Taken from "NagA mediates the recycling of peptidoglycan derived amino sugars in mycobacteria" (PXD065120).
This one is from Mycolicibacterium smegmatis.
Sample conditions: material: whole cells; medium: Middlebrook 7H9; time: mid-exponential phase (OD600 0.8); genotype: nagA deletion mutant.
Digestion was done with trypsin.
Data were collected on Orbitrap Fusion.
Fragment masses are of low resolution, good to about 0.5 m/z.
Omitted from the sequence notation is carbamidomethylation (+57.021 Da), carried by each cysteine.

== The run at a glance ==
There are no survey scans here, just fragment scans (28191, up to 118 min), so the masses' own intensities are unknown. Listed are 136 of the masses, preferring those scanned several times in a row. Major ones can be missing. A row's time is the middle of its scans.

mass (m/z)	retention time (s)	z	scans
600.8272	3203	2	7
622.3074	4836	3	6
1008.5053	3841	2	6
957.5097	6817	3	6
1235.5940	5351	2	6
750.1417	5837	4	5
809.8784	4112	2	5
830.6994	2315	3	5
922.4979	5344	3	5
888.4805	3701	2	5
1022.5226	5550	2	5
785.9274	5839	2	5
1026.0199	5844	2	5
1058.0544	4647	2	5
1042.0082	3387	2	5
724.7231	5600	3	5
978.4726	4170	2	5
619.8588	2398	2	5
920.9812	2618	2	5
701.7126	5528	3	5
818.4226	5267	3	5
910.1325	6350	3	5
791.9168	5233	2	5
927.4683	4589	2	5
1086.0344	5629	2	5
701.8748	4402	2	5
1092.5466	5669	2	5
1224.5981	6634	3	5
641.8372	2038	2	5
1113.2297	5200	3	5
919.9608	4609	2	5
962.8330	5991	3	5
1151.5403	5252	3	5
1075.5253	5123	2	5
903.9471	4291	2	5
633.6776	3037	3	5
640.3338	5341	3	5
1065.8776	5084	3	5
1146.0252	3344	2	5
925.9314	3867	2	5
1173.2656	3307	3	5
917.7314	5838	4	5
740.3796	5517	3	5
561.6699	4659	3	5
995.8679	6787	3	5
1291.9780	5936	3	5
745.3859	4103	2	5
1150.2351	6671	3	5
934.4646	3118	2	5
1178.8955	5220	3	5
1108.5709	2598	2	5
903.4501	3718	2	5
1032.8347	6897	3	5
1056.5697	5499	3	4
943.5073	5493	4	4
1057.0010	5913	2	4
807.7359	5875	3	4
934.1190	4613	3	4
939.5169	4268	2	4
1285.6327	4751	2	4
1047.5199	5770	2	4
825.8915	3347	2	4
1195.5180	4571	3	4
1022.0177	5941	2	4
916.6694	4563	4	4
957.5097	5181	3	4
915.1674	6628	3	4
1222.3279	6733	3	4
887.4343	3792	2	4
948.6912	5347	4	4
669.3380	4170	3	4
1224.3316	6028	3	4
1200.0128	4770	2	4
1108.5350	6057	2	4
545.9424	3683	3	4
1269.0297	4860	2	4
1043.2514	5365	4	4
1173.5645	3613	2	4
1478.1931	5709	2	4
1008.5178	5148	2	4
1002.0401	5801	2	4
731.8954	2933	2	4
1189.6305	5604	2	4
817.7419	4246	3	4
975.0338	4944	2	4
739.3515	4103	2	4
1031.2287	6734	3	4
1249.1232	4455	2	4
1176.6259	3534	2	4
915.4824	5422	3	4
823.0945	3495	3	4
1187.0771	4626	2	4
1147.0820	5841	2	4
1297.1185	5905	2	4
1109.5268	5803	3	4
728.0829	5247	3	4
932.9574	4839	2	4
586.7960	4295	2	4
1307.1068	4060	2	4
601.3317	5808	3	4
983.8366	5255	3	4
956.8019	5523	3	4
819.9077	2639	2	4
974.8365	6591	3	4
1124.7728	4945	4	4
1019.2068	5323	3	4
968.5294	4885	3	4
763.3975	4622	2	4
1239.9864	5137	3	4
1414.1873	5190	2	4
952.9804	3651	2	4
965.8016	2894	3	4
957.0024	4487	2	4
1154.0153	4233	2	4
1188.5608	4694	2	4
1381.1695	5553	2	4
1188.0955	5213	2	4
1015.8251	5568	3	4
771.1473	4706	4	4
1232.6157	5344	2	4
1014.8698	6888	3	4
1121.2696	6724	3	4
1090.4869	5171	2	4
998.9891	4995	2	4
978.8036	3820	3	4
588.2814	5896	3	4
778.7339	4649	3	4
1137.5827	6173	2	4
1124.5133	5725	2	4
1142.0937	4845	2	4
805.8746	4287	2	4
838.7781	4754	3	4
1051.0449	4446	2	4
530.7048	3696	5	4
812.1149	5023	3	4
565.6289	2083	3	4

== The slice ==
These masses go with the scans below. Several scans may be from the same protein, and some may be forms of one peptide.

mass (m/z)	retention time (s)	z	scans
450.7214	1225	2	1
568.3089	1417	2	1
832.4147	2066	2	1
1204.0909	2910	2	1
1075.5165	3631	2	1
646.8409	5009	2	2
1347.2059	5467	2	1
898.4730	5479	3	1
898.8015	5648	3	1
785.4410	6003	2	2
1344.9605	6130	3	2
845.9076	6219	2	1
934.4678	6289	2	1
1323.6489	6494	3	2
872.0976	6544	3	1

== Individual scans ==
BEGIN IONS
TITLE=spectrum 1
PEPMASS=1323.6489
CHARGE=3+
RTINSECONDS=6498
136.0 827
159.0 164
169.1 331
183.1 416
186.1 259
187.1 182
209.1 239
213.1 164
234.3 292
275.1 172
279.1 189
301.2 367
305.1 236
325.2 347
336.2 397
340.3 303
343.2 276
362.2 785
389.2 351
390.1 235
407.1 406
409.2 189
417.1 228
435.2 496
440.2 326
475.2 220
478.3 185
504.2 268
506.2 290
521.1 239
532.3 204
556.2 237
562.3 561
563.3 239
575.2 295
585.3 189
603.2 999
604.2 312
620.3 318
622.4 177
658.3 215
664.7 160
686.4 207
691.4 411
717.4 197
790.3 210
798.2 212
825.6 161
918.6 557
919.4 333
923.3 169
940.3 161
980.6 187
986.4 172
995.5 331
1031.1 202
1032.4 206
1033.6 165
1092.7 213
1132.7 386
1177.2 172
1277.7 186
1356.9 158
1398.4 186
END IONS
Assignment: VGYDANPLETDELSDYVVHSVAM[Oxidation]TTLTLGAVESIGASK
P(correct): 90%
Source protein: Pyruvate synthase (MSMEG_4646, A0R171)
Annotation: 136.0: imm(Y), 234.3: y(2), 305.1: y(3), 362.2: y(4), 435.2: b(4), 475.2: y(5), 478.3: a(5), 506.2: b(5), 562.3: y(6), 563.3: y(6)+i, 620.3: b(6), 691.4: y(7), 717.4: b(7), 790.3: y(8), 798.2: y(16)(2+), 918.6: y(10), 919.4: y(10)+i, 995.5: y(20)(2+), 1132.7: y(12)

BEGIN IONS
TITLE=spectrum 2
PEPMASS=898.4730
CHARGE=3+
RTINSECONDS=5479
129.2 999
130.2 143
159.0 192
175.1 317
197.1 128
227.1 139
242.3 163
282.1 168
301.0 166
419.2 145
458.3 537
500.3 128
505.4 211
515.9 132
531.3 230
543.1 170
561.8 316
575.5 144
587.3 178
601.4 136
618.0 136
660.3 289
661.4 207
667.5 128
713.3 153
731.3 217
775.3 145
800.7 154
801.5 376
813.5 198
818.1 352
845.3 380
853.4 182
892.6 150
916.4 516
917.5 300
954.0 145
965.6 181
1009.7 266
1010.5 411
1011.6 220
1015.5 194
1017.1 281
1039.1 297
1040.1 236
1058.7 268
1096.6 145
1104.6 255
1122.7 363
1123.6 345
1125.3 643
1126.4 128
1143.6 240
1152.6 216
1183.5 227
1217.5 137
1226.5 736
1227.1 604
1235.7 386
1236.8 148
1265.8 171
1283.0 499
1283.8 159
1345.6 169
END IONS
Assignment: IAINYHTPVIILSDGAVANGSEPWR
P(correct): 99%
Source protein: Pyruvate synthase (MSMEG_4646, A0R171)
Annotation: 159.0: imm(W), 175.1: y(1), 458.3: y(3), 505.4: b(9)(2+), 561.8: b(10)(2+), 587.3: y(4), 713.3: y(6)-18, 731.3: y(6), 813.5: b(7), 845.3: y(7), 916.4: y(8), 917.5: y(8)+i, 1010.5: b(20)(2+), 1015.5: y(9), 1104.6: b(10)-18, 1122.7: b(10), 1143.6: y(11), 1235.7: b(11), 1236.8: b(11)+i, 1345.6: y(13)

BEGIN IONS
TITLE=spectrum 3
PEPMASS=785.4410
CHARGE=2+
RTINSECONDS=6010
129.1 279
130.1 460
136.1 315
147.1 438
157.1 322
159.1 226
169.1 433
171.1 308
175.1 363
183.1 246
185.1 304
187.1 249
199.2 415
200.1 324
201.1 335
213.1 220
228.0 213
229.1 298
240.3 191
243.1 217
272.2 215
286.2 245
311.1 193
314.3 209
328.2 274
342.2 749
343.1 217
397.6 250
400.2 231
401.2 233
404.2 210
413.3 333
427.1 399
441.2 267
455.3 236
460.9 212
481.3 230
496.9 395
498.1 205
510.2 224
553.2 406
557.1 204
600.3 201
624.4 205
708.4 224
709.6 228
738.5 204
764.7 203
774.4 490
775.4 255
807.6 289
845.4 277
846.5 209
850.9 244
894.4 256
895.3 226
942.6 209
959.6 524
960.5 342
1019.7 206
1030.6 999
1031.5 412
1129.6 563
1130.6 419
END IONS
Assignment: LDIVVANAGVLSWGR
P(correct): 99%
Source protein: Short-chain dehydrogenase/reductase (MSMEI_1375, I7FG49)
Annotation: 157.1: y(1)-18, 159.1: imm(W), 175.1: y(1), 201.1: a(2), 229.1: b(2), 314.3: a(3), 342.2: b(3), 400.2: y(3)-18, 401.2: y(3)-17, 413.3: a(4), 441.2: b(4), 600.3: y(5)-18, 708.4: b(7)-17, 774.4: y(7), 775.4: y(7)+i, 845.4: y(8), 959.6: y(9), 960.5: y(9)+i, 1030.6: y(10), 1031.5: y(10)+i, 1129.6: y(11), 1130.6: y(11)+i

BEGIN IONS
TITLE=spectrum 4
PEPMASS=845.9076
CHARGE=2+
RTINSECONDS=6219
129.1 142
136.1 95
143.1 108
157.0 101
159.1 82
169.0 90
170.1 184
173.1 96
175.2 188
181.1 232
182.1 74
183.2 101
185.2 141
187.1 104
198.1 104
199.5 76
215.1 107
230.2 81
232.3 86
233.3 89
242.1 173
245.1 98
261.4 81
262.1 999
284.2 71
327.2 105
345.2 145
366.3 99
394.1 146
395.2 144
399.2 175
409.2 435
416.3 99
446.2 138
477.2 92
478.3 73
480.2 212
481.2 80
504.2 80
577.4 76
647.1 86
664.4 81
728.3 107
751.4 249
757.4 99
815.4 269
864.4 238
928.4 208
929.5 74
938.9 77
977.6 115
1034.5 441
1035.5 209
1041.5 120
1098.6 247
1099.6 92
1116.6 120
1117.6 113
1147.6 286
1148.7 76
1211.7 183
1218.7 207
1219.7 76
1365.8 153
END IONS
Assignment: NM[Oxidation]FALGLLSWM[Oxidation]YGR
P(correct): 99%
Source protein: Pyruvate synthase (MSMEG_4646, A0R171)
Annotation: 136.1: imm(Y), 159.1: imm(W), 175.2: y(1), 215.1: y(2)-17, 232.3: y(2), 245.1: b(2)-17, 262.1: b(2), 395.2: y(3), 409.2: b(3), 480.2: b(4), 481.2: b(4)+i, 728.3: y(5), 815.4: y(6), 928.4: y(7), 929.5: y(7)+i, 1041.5: y(8), 1098.6: y(9), 1099.6: y(9)+i, 1211.7: y(10)

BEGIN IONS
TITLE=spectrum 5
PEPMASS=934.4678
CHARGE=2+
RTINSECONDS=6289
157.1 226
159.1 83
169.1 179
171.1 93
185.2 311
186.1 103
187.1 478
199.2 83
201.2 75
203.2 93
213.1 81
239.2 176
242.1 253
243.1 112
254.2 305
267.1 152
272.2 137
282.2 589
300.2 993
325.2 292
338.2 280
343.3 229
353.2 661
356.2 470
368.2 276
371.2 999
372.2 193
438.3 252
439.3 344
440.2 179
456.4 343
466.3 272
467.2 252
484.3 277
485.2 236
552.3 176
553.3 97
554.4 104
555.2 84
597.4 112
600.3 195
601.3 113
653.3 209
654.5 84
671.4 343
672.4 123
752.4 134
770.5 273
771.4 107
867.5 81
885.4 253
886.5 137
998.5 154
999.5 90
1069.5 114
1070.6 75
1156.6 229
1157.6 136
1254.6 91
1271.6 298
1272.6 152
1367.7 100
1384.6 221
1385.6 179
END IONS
Assignment: EGLAILDSALDVADEHTV
P(correct): 99%
Source protein: Adenosylmethionine--8-amino-7-oxononanoate transaminase (MSMEG_2450, A0QV52)
Annotation: 159.1: a(2), 169.1: b(2)-18, 187.1: b(2), 201.2: y(2)-18, 272.2: a(3), 282.2: b(3)-18, 300.2: b(3), 338.2: y(3)-18, 343.3: a(4), 353.2: b(4)-18, 356.2: y(3), 371.2: b(4), 372.2: b(4)+i, 456.4: a(5), 466.3: b(5)-18, 484.3: b(5), 485.2: y(4), 597.4: b(6), 600.3: y(5), 653.3: y(6)-18, 671.4: y(6), 672.4: y(6)+i, 752.4: y(7)-18, 770.5: y(7), 885.4: y(8), 886.5: y(8)+i, 998.5: y(9), 999.5: y(9)+i, 1069.5: y(10), 1156.6: y(11), 1157.6: y(11)+i, 1271.6: y(12), 1272.6: y(12)+i, 1384.6: y(13), 1385.6: y(13)+i

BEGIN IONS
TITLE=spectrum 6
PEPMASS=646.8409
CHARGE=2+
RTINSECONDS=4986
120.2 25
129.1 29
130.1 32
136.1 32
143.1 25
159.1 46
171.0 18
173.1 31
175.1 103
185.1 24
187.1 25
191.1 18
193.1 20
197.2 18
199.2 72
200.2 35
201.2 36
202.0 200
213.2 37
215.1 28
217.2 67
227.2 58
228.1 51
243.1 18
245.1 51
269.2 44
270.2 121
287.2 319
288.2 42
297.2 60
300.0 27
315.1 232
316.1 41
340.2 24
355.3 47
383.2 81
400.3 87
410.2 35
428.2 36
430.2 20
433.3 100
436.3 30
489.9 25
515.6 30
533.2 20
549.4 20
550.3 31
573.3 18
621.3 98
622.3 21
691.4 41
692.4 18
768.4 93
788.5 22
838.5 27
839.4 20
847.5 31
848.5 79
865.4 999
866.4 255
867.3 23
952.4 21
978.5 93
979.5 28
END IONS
Assignment: SGGLLPFANFNR
P(correct): 99%
Source protein: Adenosylmethionine--8-amino-7-oxononanoate transaminase (MSMEG_2450, A0QV52)
Annotation: 120.2: imm(F), 175.1: y(1), 202.0: b(3), 287.2: a(4), 297.2: b(4)-18, 315.1: b(4), 400.3: a(5), 410.2: b(5)-18, 428.2: b(5), 433.3: y(7)(2+), 436.3: y(3), 489.9: y(8)(2+), 533.2: y(4)-17, 550.3: y(4), 621.3: y(5), 622.3: y(5)+i, 768.4: y(6), 848.5: y(7)-17, 865.4: y(7), 866.4: y(7)+i, 978.5: y(8), 979.5: y(8)+i

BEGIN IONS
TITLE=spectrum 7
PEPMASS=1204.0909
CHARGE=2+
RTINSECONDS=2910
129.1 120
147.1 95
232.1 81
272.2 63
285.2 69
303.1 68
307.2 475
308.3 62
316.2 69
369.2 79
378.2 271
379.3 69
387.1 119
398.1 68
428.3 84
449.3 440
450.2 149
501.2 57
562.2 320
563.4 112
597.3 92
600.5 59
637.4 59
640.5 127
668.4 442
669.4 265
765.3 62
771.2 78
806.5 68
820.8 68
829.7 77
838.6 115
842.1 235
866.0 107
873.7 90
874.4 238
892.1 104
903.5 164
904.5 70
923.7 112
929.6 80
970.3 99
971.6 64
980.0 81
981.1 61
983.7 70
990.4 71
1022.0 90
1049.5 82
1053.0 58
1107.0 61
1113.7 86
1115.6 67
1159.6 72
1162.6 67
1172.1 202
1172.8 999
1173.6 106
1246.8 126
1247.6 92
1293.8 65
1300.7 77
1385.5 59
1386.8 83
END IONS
Assignment: TREPLAPYGSSSPAM[Oxidation]NAVIAACK
P(correct): 99%
Source protein: Adenosylmethionine--8-amino-7-oxononanoate transaminase (MSMEG_2450, A0QV52)
Annotation: 129.1: y(1)-18, 147.1: y(1), 307.2: y(2), 369.2: b(3)-18, 378.2: y(3), 379.3: y(3)+i, 387.1: b(3), 449.3: y(4), 450.2: y(4)+i, 562.2: y(5), 563.4: y(5)+i, 597.3: b(5), 640.5: a(6), 668.4: b(6), 765.3: b(7), 838.6: b(16)(2+), 923.7: b(18)(2+), 980.0: b(19)(2+), 1159.6: b(11), 1246.8: b(12), 1247.6: b(12)+i, 1386.8: a(14)

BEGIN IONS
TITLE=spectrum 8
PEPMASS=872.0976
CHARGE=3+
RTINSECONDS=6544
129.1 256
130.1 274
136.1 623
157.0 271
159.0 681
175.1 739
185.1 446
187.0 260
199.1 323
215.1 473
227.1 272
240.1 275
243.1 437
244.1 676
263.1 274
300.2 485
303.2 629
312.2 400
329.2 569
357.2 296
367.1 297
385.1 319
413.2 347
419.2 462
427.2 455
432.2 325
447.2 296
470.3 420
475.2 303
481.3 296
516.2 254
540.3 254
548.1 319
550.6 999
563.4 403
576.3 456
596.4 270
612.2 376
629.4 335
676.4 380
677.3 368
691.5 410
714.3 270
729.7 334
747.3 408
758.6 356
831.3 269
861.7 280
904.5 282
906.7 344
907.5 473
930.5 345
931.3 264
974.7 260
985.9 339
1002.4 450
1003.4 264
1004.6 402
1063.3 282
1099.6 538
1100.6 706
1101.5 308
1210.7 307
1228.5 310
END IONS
Assignment: SQGNEESAQVLLEWLQANFPEPK
P(correct): 90%
Source protein: ESX-1 secretion system protein EccA1 (eccA1, A0QNI9)
Annotation: 129.1: y(1)-18, 130.1: y(1)-17, 159.0: imm(W), 187.0: y(3)(2+), 227.1: y(2)-17, 244.1: y(2), 470.3: y(4), 516.2: b(5), 714.3: b(7)-18 or y(6)-17, 906.7: y(15)(2+), 930.5: y(8), 985.9: y(17)(2+)

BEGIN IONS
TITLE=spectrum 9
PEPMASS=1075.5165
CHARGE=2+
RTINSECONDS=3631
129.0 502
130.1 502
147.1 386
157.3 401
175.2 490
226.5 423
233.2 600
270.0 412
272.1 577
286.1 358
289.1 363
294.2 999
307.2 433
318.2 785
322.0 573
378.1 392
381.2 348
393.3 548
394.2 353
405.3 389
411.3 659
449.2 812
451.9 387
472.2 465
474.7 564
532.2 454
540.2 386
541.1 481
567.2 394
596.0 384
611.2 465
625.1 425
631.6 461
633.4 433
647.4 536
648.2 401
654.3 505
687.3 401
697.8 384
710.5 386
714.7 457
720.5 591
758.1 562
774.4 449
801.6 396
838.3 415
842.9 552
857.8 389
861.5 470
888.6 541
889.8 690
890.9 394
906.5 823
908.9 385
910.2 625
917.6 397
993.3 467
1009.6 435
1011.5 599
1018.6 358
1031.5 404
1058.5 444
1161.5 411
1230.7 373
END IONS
Relative to scan 7, the neutral mass is about 257.15 Da lighter. The peaks in common include scan 7's y(1), y(2), y(3) and y(4). Shifted by that mass: scan 7's b(6) to 411.3 (b(4) here).
Assignment: EPLAPYGSSSPAM[Oxidation]NAVIAACK
P(correct): 90%
Source protein: Adenosylmethionine--8-amino-7-oxononanoate transaminase (MSMEG_2450, A0QV52)
Annotation: 129.0: y(1)-18, 147.1: y(1), 289.1: y(2)-18, 307.2: y(2), 378.1: y(3), 411.3: b(4), 449.2: y(4), 993.3: y(9), 1161.5: y(11)

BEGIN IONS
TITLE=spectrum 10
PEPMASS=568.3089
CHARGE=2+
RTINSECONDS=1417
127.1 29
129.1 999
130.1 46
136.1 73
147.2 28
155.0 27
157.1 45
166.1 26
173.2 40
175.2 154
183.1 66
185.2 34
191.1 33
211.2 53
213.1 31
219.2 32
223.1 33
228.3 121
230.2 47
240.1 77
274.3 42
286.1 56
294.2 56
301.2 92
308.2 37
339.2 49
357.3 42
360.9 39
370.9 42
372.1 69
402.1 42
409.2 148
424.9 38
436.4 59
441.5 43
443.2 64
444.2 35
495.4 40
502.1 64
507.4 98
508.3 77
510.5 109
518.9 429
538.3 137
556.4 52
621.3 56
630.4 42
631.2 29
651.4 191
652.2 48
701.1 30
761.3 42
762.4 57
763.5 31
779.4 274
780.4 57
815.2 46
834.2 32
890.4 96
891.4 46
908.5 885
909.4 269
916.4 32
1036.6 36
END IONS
Assignment: VKEQIEAYR
P(correct): 99%
Source protein: ESX-1 secretion system protein EccA1 (eccA1, A0QNI9)
Annotation: 136.1: imm(Y), 175.2: y(1), 211.2: b(2)-17, 228.3: b(2), 339.2: b(3)-18, 357.3: b(3), 409.2: y(3), 518.9: y(8)(2+), 538.3: y(4), 651.4: y(5), 652.2: y(5)+i, 762.4: y(6)-17, 763.5: y(6)-17+i, 779.4: y(6), 780.4: y(6)+i, 890.4: y(7)-18, 908.5: y(7), 909.4: y(7)+i, 1036.6: y(8)

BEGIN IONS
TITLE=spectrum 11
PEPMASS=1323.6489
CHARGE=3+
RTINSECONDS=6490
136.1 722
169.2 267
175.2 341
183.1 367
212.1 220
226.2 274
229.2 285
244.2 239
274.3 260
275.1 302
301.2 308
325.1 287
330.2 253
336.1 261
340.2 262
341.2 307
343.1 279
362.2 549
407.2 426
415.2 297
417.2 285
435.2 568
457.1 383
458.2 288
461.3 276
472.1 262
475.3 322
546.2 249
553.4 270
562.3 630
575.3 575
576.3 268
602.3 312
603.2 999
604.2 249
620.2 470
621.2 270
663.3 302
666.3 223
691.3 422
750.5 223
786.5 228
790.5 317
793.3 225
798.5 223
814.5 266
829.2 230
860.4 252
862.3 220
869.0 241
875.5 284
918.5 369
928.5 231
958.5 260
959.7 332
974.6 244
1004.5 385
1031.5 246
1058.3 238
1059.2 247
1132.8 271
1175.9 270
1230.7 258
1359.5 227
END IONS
Same precursor as scan 1 and at about the same time. Shared peaks include that scan's b(4), b(6), y(4), y(5), y(6), y(7), y(8) and y(10).
Assignment: VGYDANPLETDELSDYVVHSVAM[Oxidation]TTLTLGAVESIGASK
P(correct): 90%
Source protein: Pyruvate synthase (MSMEG_4646, A0R171)
Annotation: 136.1: imm(Y), 362.2: y(4), 417.2: b(4)-18, 435.2: b(4), 475.3: y(5), 562.3: y(6), 602.3: b(6)-18, 603.2: b(6)-17, 604.2: b(6)-17+i, 620.2: b(6), 691.3: y(7), 790.5: y(8), 918.5: y(10), 1004.5: y(29)(3+), 1031.5: y(11), 1175.9: y(23)(2+)

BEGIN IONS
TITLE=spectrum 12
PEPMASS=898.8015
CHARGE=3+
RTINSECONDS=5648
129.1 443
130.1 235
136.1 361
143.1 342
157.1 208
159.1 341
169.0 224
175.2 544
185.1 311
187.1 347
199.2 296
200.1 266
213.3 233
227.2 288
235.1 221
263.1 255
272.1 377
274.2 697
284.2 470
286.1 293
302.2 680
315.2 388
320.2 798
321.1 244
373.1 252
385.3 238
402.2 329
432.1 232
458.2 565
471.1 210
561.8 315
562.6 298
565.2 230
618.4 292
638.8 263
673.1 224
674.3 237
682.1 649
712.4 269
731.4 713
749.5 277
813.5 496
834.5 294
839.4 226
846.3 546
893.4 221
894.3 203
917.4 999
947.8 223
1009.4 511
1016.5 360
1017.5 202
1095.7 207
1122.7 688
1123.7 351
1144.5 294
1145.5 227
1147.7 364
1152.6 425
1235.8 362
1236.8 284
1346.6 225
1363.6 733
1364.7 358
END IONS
Relative to scan 2, this peptide measures about 0.99 Da heavier. Recurring here: that scan's b(7), b(10), b(10)(2+), b(11), y(1), y(3) and y(6).
Assignment: IAINYHTPVIILSDGAVAN[Deamidated]GSEPWR
P(correct): 99%
Source protein: Pyruvate synthase (MSMEG_4646, A0R171)
Annotation: 136.1: imm(Y), 157.1: y(1)-18 or a(2), 159.1: imm(W), 175.2: y(1), 185.1: b(2), 458.2: y(3), 561.8: b(10)(2+), 618.4: b(11)(2+), 674.3: y(5), 712.4: b(6), 731.4: y(6), 813.5: b(7), 834.5: y(16)-18(2+), 846.3: y(7), 917.4: y(8), 1009.4: b(9), 1016.5: y(9), 1017.5: y(9)+i, 1122.7: b(10), 1123.7: b(10)+i, 1144.5: y(11), 1145.5: y(11)+i, 1235.8: b(11), 1236.8: b(11)+i, 1346.6: y(13)

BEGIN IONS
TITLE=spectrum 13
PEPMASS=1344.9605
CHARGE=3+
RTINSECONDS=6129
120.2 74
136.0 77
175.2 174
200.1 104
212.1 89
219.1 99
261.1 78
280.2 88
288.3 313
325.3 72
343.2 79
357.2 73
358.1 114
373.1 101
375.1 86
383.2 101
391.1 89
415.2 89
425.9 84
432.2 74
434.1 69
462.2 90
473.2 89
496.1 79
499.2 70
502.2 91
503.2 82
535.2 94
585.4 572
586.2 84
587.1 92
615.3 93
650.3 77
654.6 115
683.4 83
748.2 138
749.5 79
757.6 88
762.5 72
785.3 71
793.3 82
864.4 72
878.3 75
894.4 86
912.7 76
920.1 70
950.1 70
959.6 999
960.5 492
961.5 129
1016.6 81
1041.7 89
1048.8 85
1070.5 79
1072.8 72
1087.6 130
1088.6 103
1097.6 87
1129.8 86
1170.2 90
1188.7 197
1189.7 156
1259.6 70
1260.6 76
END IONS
Assignment: FAGDSGDGMQLTGDRFTSEAALFGNDLATQPNYPAEIR
P(correct): 90%
Source protein: Pyruvate synthase (MSMEG_4646, A0R171)
Annotation: 136.0: imm(Y), 175.2: y(1), 219.1: b(2), 288.3: y(2), 373.1: b(4)-18, 391.1: b(4), 535.2: b(6), 585.4: y(5), 586.2: y(5)+i, 650.3: b(7), 959.6: y(8), 960.5: y(8)+i, 1070.5: y(9)-17, 1087.6: y(9), 1088.6: y(9)+i, 1188.7: y(10), 1259.6: y(11)

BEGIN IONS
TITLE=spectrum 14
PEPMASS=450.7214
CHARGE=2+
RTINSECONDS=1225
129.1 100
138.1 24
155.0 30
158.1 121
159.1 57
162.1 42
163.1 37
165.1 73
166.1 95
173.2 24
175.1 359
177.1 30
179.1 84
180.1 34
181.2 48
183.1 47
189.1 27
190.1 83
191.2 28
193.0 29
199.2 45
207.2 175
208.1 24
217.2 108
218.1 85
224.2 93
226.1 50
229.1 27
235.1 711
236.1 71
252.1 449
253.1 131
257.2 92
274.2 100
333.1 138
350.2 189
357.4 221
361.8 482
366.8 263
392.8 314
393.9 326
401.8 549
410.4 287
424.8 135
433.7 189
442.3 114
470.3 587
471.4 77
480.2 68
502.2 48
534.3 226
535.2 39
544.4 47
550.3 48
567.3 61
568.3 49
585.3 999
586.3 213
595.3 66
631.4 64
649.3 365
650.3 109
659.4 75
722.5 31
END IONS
Assignment: NHDLM[Oxidation]VR
P(correct): 99%
Source protein: Pyruvate synthase (MSMEG_4646, A0R171)
Annotation: 158.1: y(1)-17, 175.1: y(1), 224.2: a(2), 235.1: b(2)-17, 252.1: b(2), 257.2: y(2)-17, 274.2: y(2), 350.2: b(3)-17, 393.9: y(6)(2+), 480.2: b(4), 534.3: y(4), 535.2: y(4)+i, 631.4: y(5)-18, 649.3: y(5), 650.3: y(5)+i

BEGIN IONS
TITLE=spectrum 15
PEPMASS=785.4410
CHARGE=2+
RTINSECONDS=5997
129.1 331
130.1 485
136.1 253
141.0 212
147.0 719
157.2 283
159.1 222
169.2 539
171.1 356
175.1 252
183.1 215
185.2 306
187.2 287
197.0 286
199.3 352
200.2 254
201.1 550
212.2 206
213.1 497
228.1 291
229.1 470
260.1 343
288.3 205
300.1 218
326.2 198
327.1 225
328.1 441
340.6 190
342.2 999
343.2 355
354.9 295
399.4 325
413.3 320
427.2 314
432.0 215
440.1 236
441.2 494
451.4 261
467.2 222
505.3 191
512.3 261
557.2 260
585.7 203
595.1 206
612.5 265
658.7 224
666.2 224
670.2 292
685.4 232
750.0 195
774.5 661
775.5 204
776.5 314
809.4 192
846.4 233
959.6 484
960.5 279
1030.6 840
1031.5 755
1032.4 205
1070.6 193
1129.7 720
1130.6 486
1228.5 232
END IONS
The same precursor as scan 3 and at about the same time. Recurring here: scan 3's b(2), b(3), b(4), y(1), y(7), y(9), y(10) and y(11).
Assignment: LDIVVANAGVLSWGR
P(correct): 99%
Source protein: Short-chain dehydrogenase/reductase (MSMEI_1375, I7FG49)
Annotation: 157.2: y(1)-18, 159.1: imm(W), 175.1: y(1), 201.1: a(2), 229.1: b(2), 342.2: b(3), 413.3: a(4), 441.2: b(4), 505.3: y(4), 512.3: a(5), 774.5: y(7), 775.5: y(7)+i, 776.5: p-18(2+), 959.6: y(9), 960.5: y(9)+i, 1030.6: y(10), 1129.7: y(11), 1130.6: y(11)+i

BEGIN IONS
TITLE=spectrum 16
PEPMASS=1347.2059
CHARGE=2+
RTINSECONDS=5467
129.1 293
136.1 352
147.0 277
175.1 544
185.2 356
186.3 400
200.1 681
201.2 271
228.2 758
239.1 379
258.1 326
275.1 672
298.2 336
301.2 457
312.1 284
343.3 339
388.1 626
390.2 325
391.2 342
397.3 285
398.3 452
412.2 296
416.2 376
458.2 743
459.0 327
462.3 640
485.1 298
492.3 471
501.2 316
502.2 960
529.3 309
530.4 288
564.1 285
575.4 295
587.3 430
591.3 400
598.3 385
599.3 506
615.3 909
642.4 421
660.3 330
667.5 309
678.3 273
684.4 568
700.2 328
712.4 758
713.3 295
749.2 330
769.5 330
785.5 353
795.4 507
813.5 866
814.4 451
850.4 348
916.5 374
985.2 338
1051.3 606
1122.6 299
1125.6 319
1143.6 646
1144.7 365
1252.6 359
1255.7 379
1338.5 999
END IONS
The same neutral mass as scan 2, in a different charge state and at about the same time. The peaks in common include that scan's b(7), b(10), y(1), y(3), y(4), y(8) and y(11).
Assignment: IAINYHTPVIILSDGAVANGSEPWR
P(correct): 99%
Source protein: Pyruvate synthase (MSMEG_4646, A0R171)
Annotation: 136.1: imm(Y), 175.1: y(1), 185.2: b(2), 298.2: b(3), 412.2: b(4), 458.2: y(3), 575.4: b(5), 587.3: y(4), 712.4: b(6), 713.3: b(6)+i, 785.5: a(7), 813.5: b(7), 814.4: b(7)+i, 916.5: y(8), 1122.6: b(10), 1143.6: y(11), 1144.7: y(11)+i, 1338.5: p-18(2+)

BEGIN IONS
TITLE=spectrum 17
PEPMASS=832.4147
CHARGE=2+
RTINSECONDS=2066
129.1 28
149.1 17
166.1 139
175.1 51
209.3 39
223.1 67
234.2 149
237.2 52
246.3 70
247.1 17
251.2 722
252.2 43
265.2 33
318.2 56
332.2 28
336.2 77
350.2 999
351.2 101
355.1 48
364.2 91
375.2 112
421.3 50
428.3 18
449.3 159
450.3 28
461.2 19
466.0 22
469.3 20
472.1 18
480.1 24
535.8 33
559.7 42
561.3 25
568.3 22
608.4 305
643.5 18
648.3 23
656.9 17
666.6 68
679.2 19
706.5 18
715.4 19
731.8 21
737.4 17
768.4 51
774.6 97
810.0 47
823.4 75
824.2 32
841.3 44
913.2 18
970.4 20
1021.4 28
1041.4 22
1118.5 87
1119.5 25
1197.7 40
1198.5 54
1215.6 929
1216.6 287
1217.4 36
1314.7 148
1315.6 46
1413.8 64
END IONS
Assignment: IHVVPPCNVSADEAR
P(correct): 99%
Source protein: Adenosylmethionine--8-amino-7-oxononanoate transaminase (MSMEG_2450, A0QV52)
Annotation: 175.1: y(1), 223.1: a(2), 234.2: b(2)-17, 246.3: y(2), 251.2: b(2), 332.2: b(3)-18, 350.2: b(3), 351.2: b(3)+i, 375.2: y(3), 421.3: a(4), 449.3: b(4), 450.3: b(4)+i, 561.3: y(5), 608.4: y(11)(2+), 648.3: y(6), 1021.4: y(9), 1118.5: y(10), 1119.5: y(10)+i, 1197.7: y(11)-18, 1198.5: y(11)-17, 1215.6: y(11), 1216.6: y(11)+i, 1314.7: y(12), 1315.6: y(12)+i, 1413.8: y(13)

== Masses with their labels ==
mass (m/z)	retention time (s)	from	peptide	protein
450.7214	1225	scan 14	NHDLM[Oxidation]VR	Pyruvate synthase (A0R171)
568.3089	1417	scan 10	VKEQIEAYR	eccA1
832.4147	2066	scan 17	IHVVPPCNVSADEAR	Adenosylmethionine--8-amino-7-oxononanoate transaminase (A0QV52)
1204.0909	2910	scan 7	TREPLAPYGSSSPAM[Oxidation]NAVIAACK	Adenosylmethionine--8-amino-7-oxononanoate transaminase (A0QV52)
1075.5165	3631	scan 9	EPLAPYGSSSPAM[Oxidation]NAVIAACK	Adenosylmethionine--8-amino-7-oxononanoate transaminase (A0QV52)
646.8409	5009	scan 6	SGGLLPFANFNR	Adenosylmethionine--8-amino-7-oxononanoate transaminase (A0QV52)
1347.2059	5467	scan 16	IAINYHTPVIILSDGAVANGSEPWR	Pyruvate synthase (A0R171)
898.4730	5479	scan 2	IAINYHTPVIILSDGAVANGSEPWR	Pyruvate synthase (A0R171)
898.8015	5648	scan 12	IAINYHTPVIILSDGAVAN[Deamidated]GSEPWR	Pyruvate synthase (A0R171)
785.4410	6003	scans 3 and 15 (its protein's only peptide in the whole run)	LDIVVANAGVLSWGR	Short-chain dehydrogenase/reductase (I7FG49) (rests on one peptide)
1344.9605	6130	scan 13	FAGDSGDGMQLTGDRFTSEAALFGNDLATQPNYPAEIR	Pyruvate synthase (A0R171)
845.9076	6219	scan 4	NM[Oxidation]FALGLLSWM[Oxidation]YGR	Pyruvate synthase (A0R171)
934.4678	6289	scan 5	EGLAILDSALDVADEHTV	Adenosylmethionine--8-amino-7-oxononanoate transaminase (A0QV52)
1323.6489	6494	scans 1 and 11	VGYDANPLETDELSDYVVHSVAM[Oxidation]TTLTLGAVESIGASK	Pyruvate synthase (A0R171)
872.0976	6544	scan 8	SQGNEESAQVLLEWLQANFPEPK	eccA1

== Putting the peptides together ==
- Scans 1, 2, 4, 11, 12, 13, 14 and 16: 5 peptides of Pyruvate synthase (MSMEG_4646, A0R171). These scans cover residues 23-60, 127-164, 172-185, 398-422 and 487-493 of its 651 residues.
- Scans 5, 6, 7, 9 and 17: 5 peptides of Adenosylmethionine--8-amino-7-oxononanoate transaminase (MSMEG_2450, A0QV52). These scans cover residues 394-461 of its 461 residues.
- Scans 8 and 10: 2 peptides of ESX-1 secretion system protein EccA1 (eccA1, A0QNI9). These scans cover residues 219-241 and 300-308 of its 574 residues.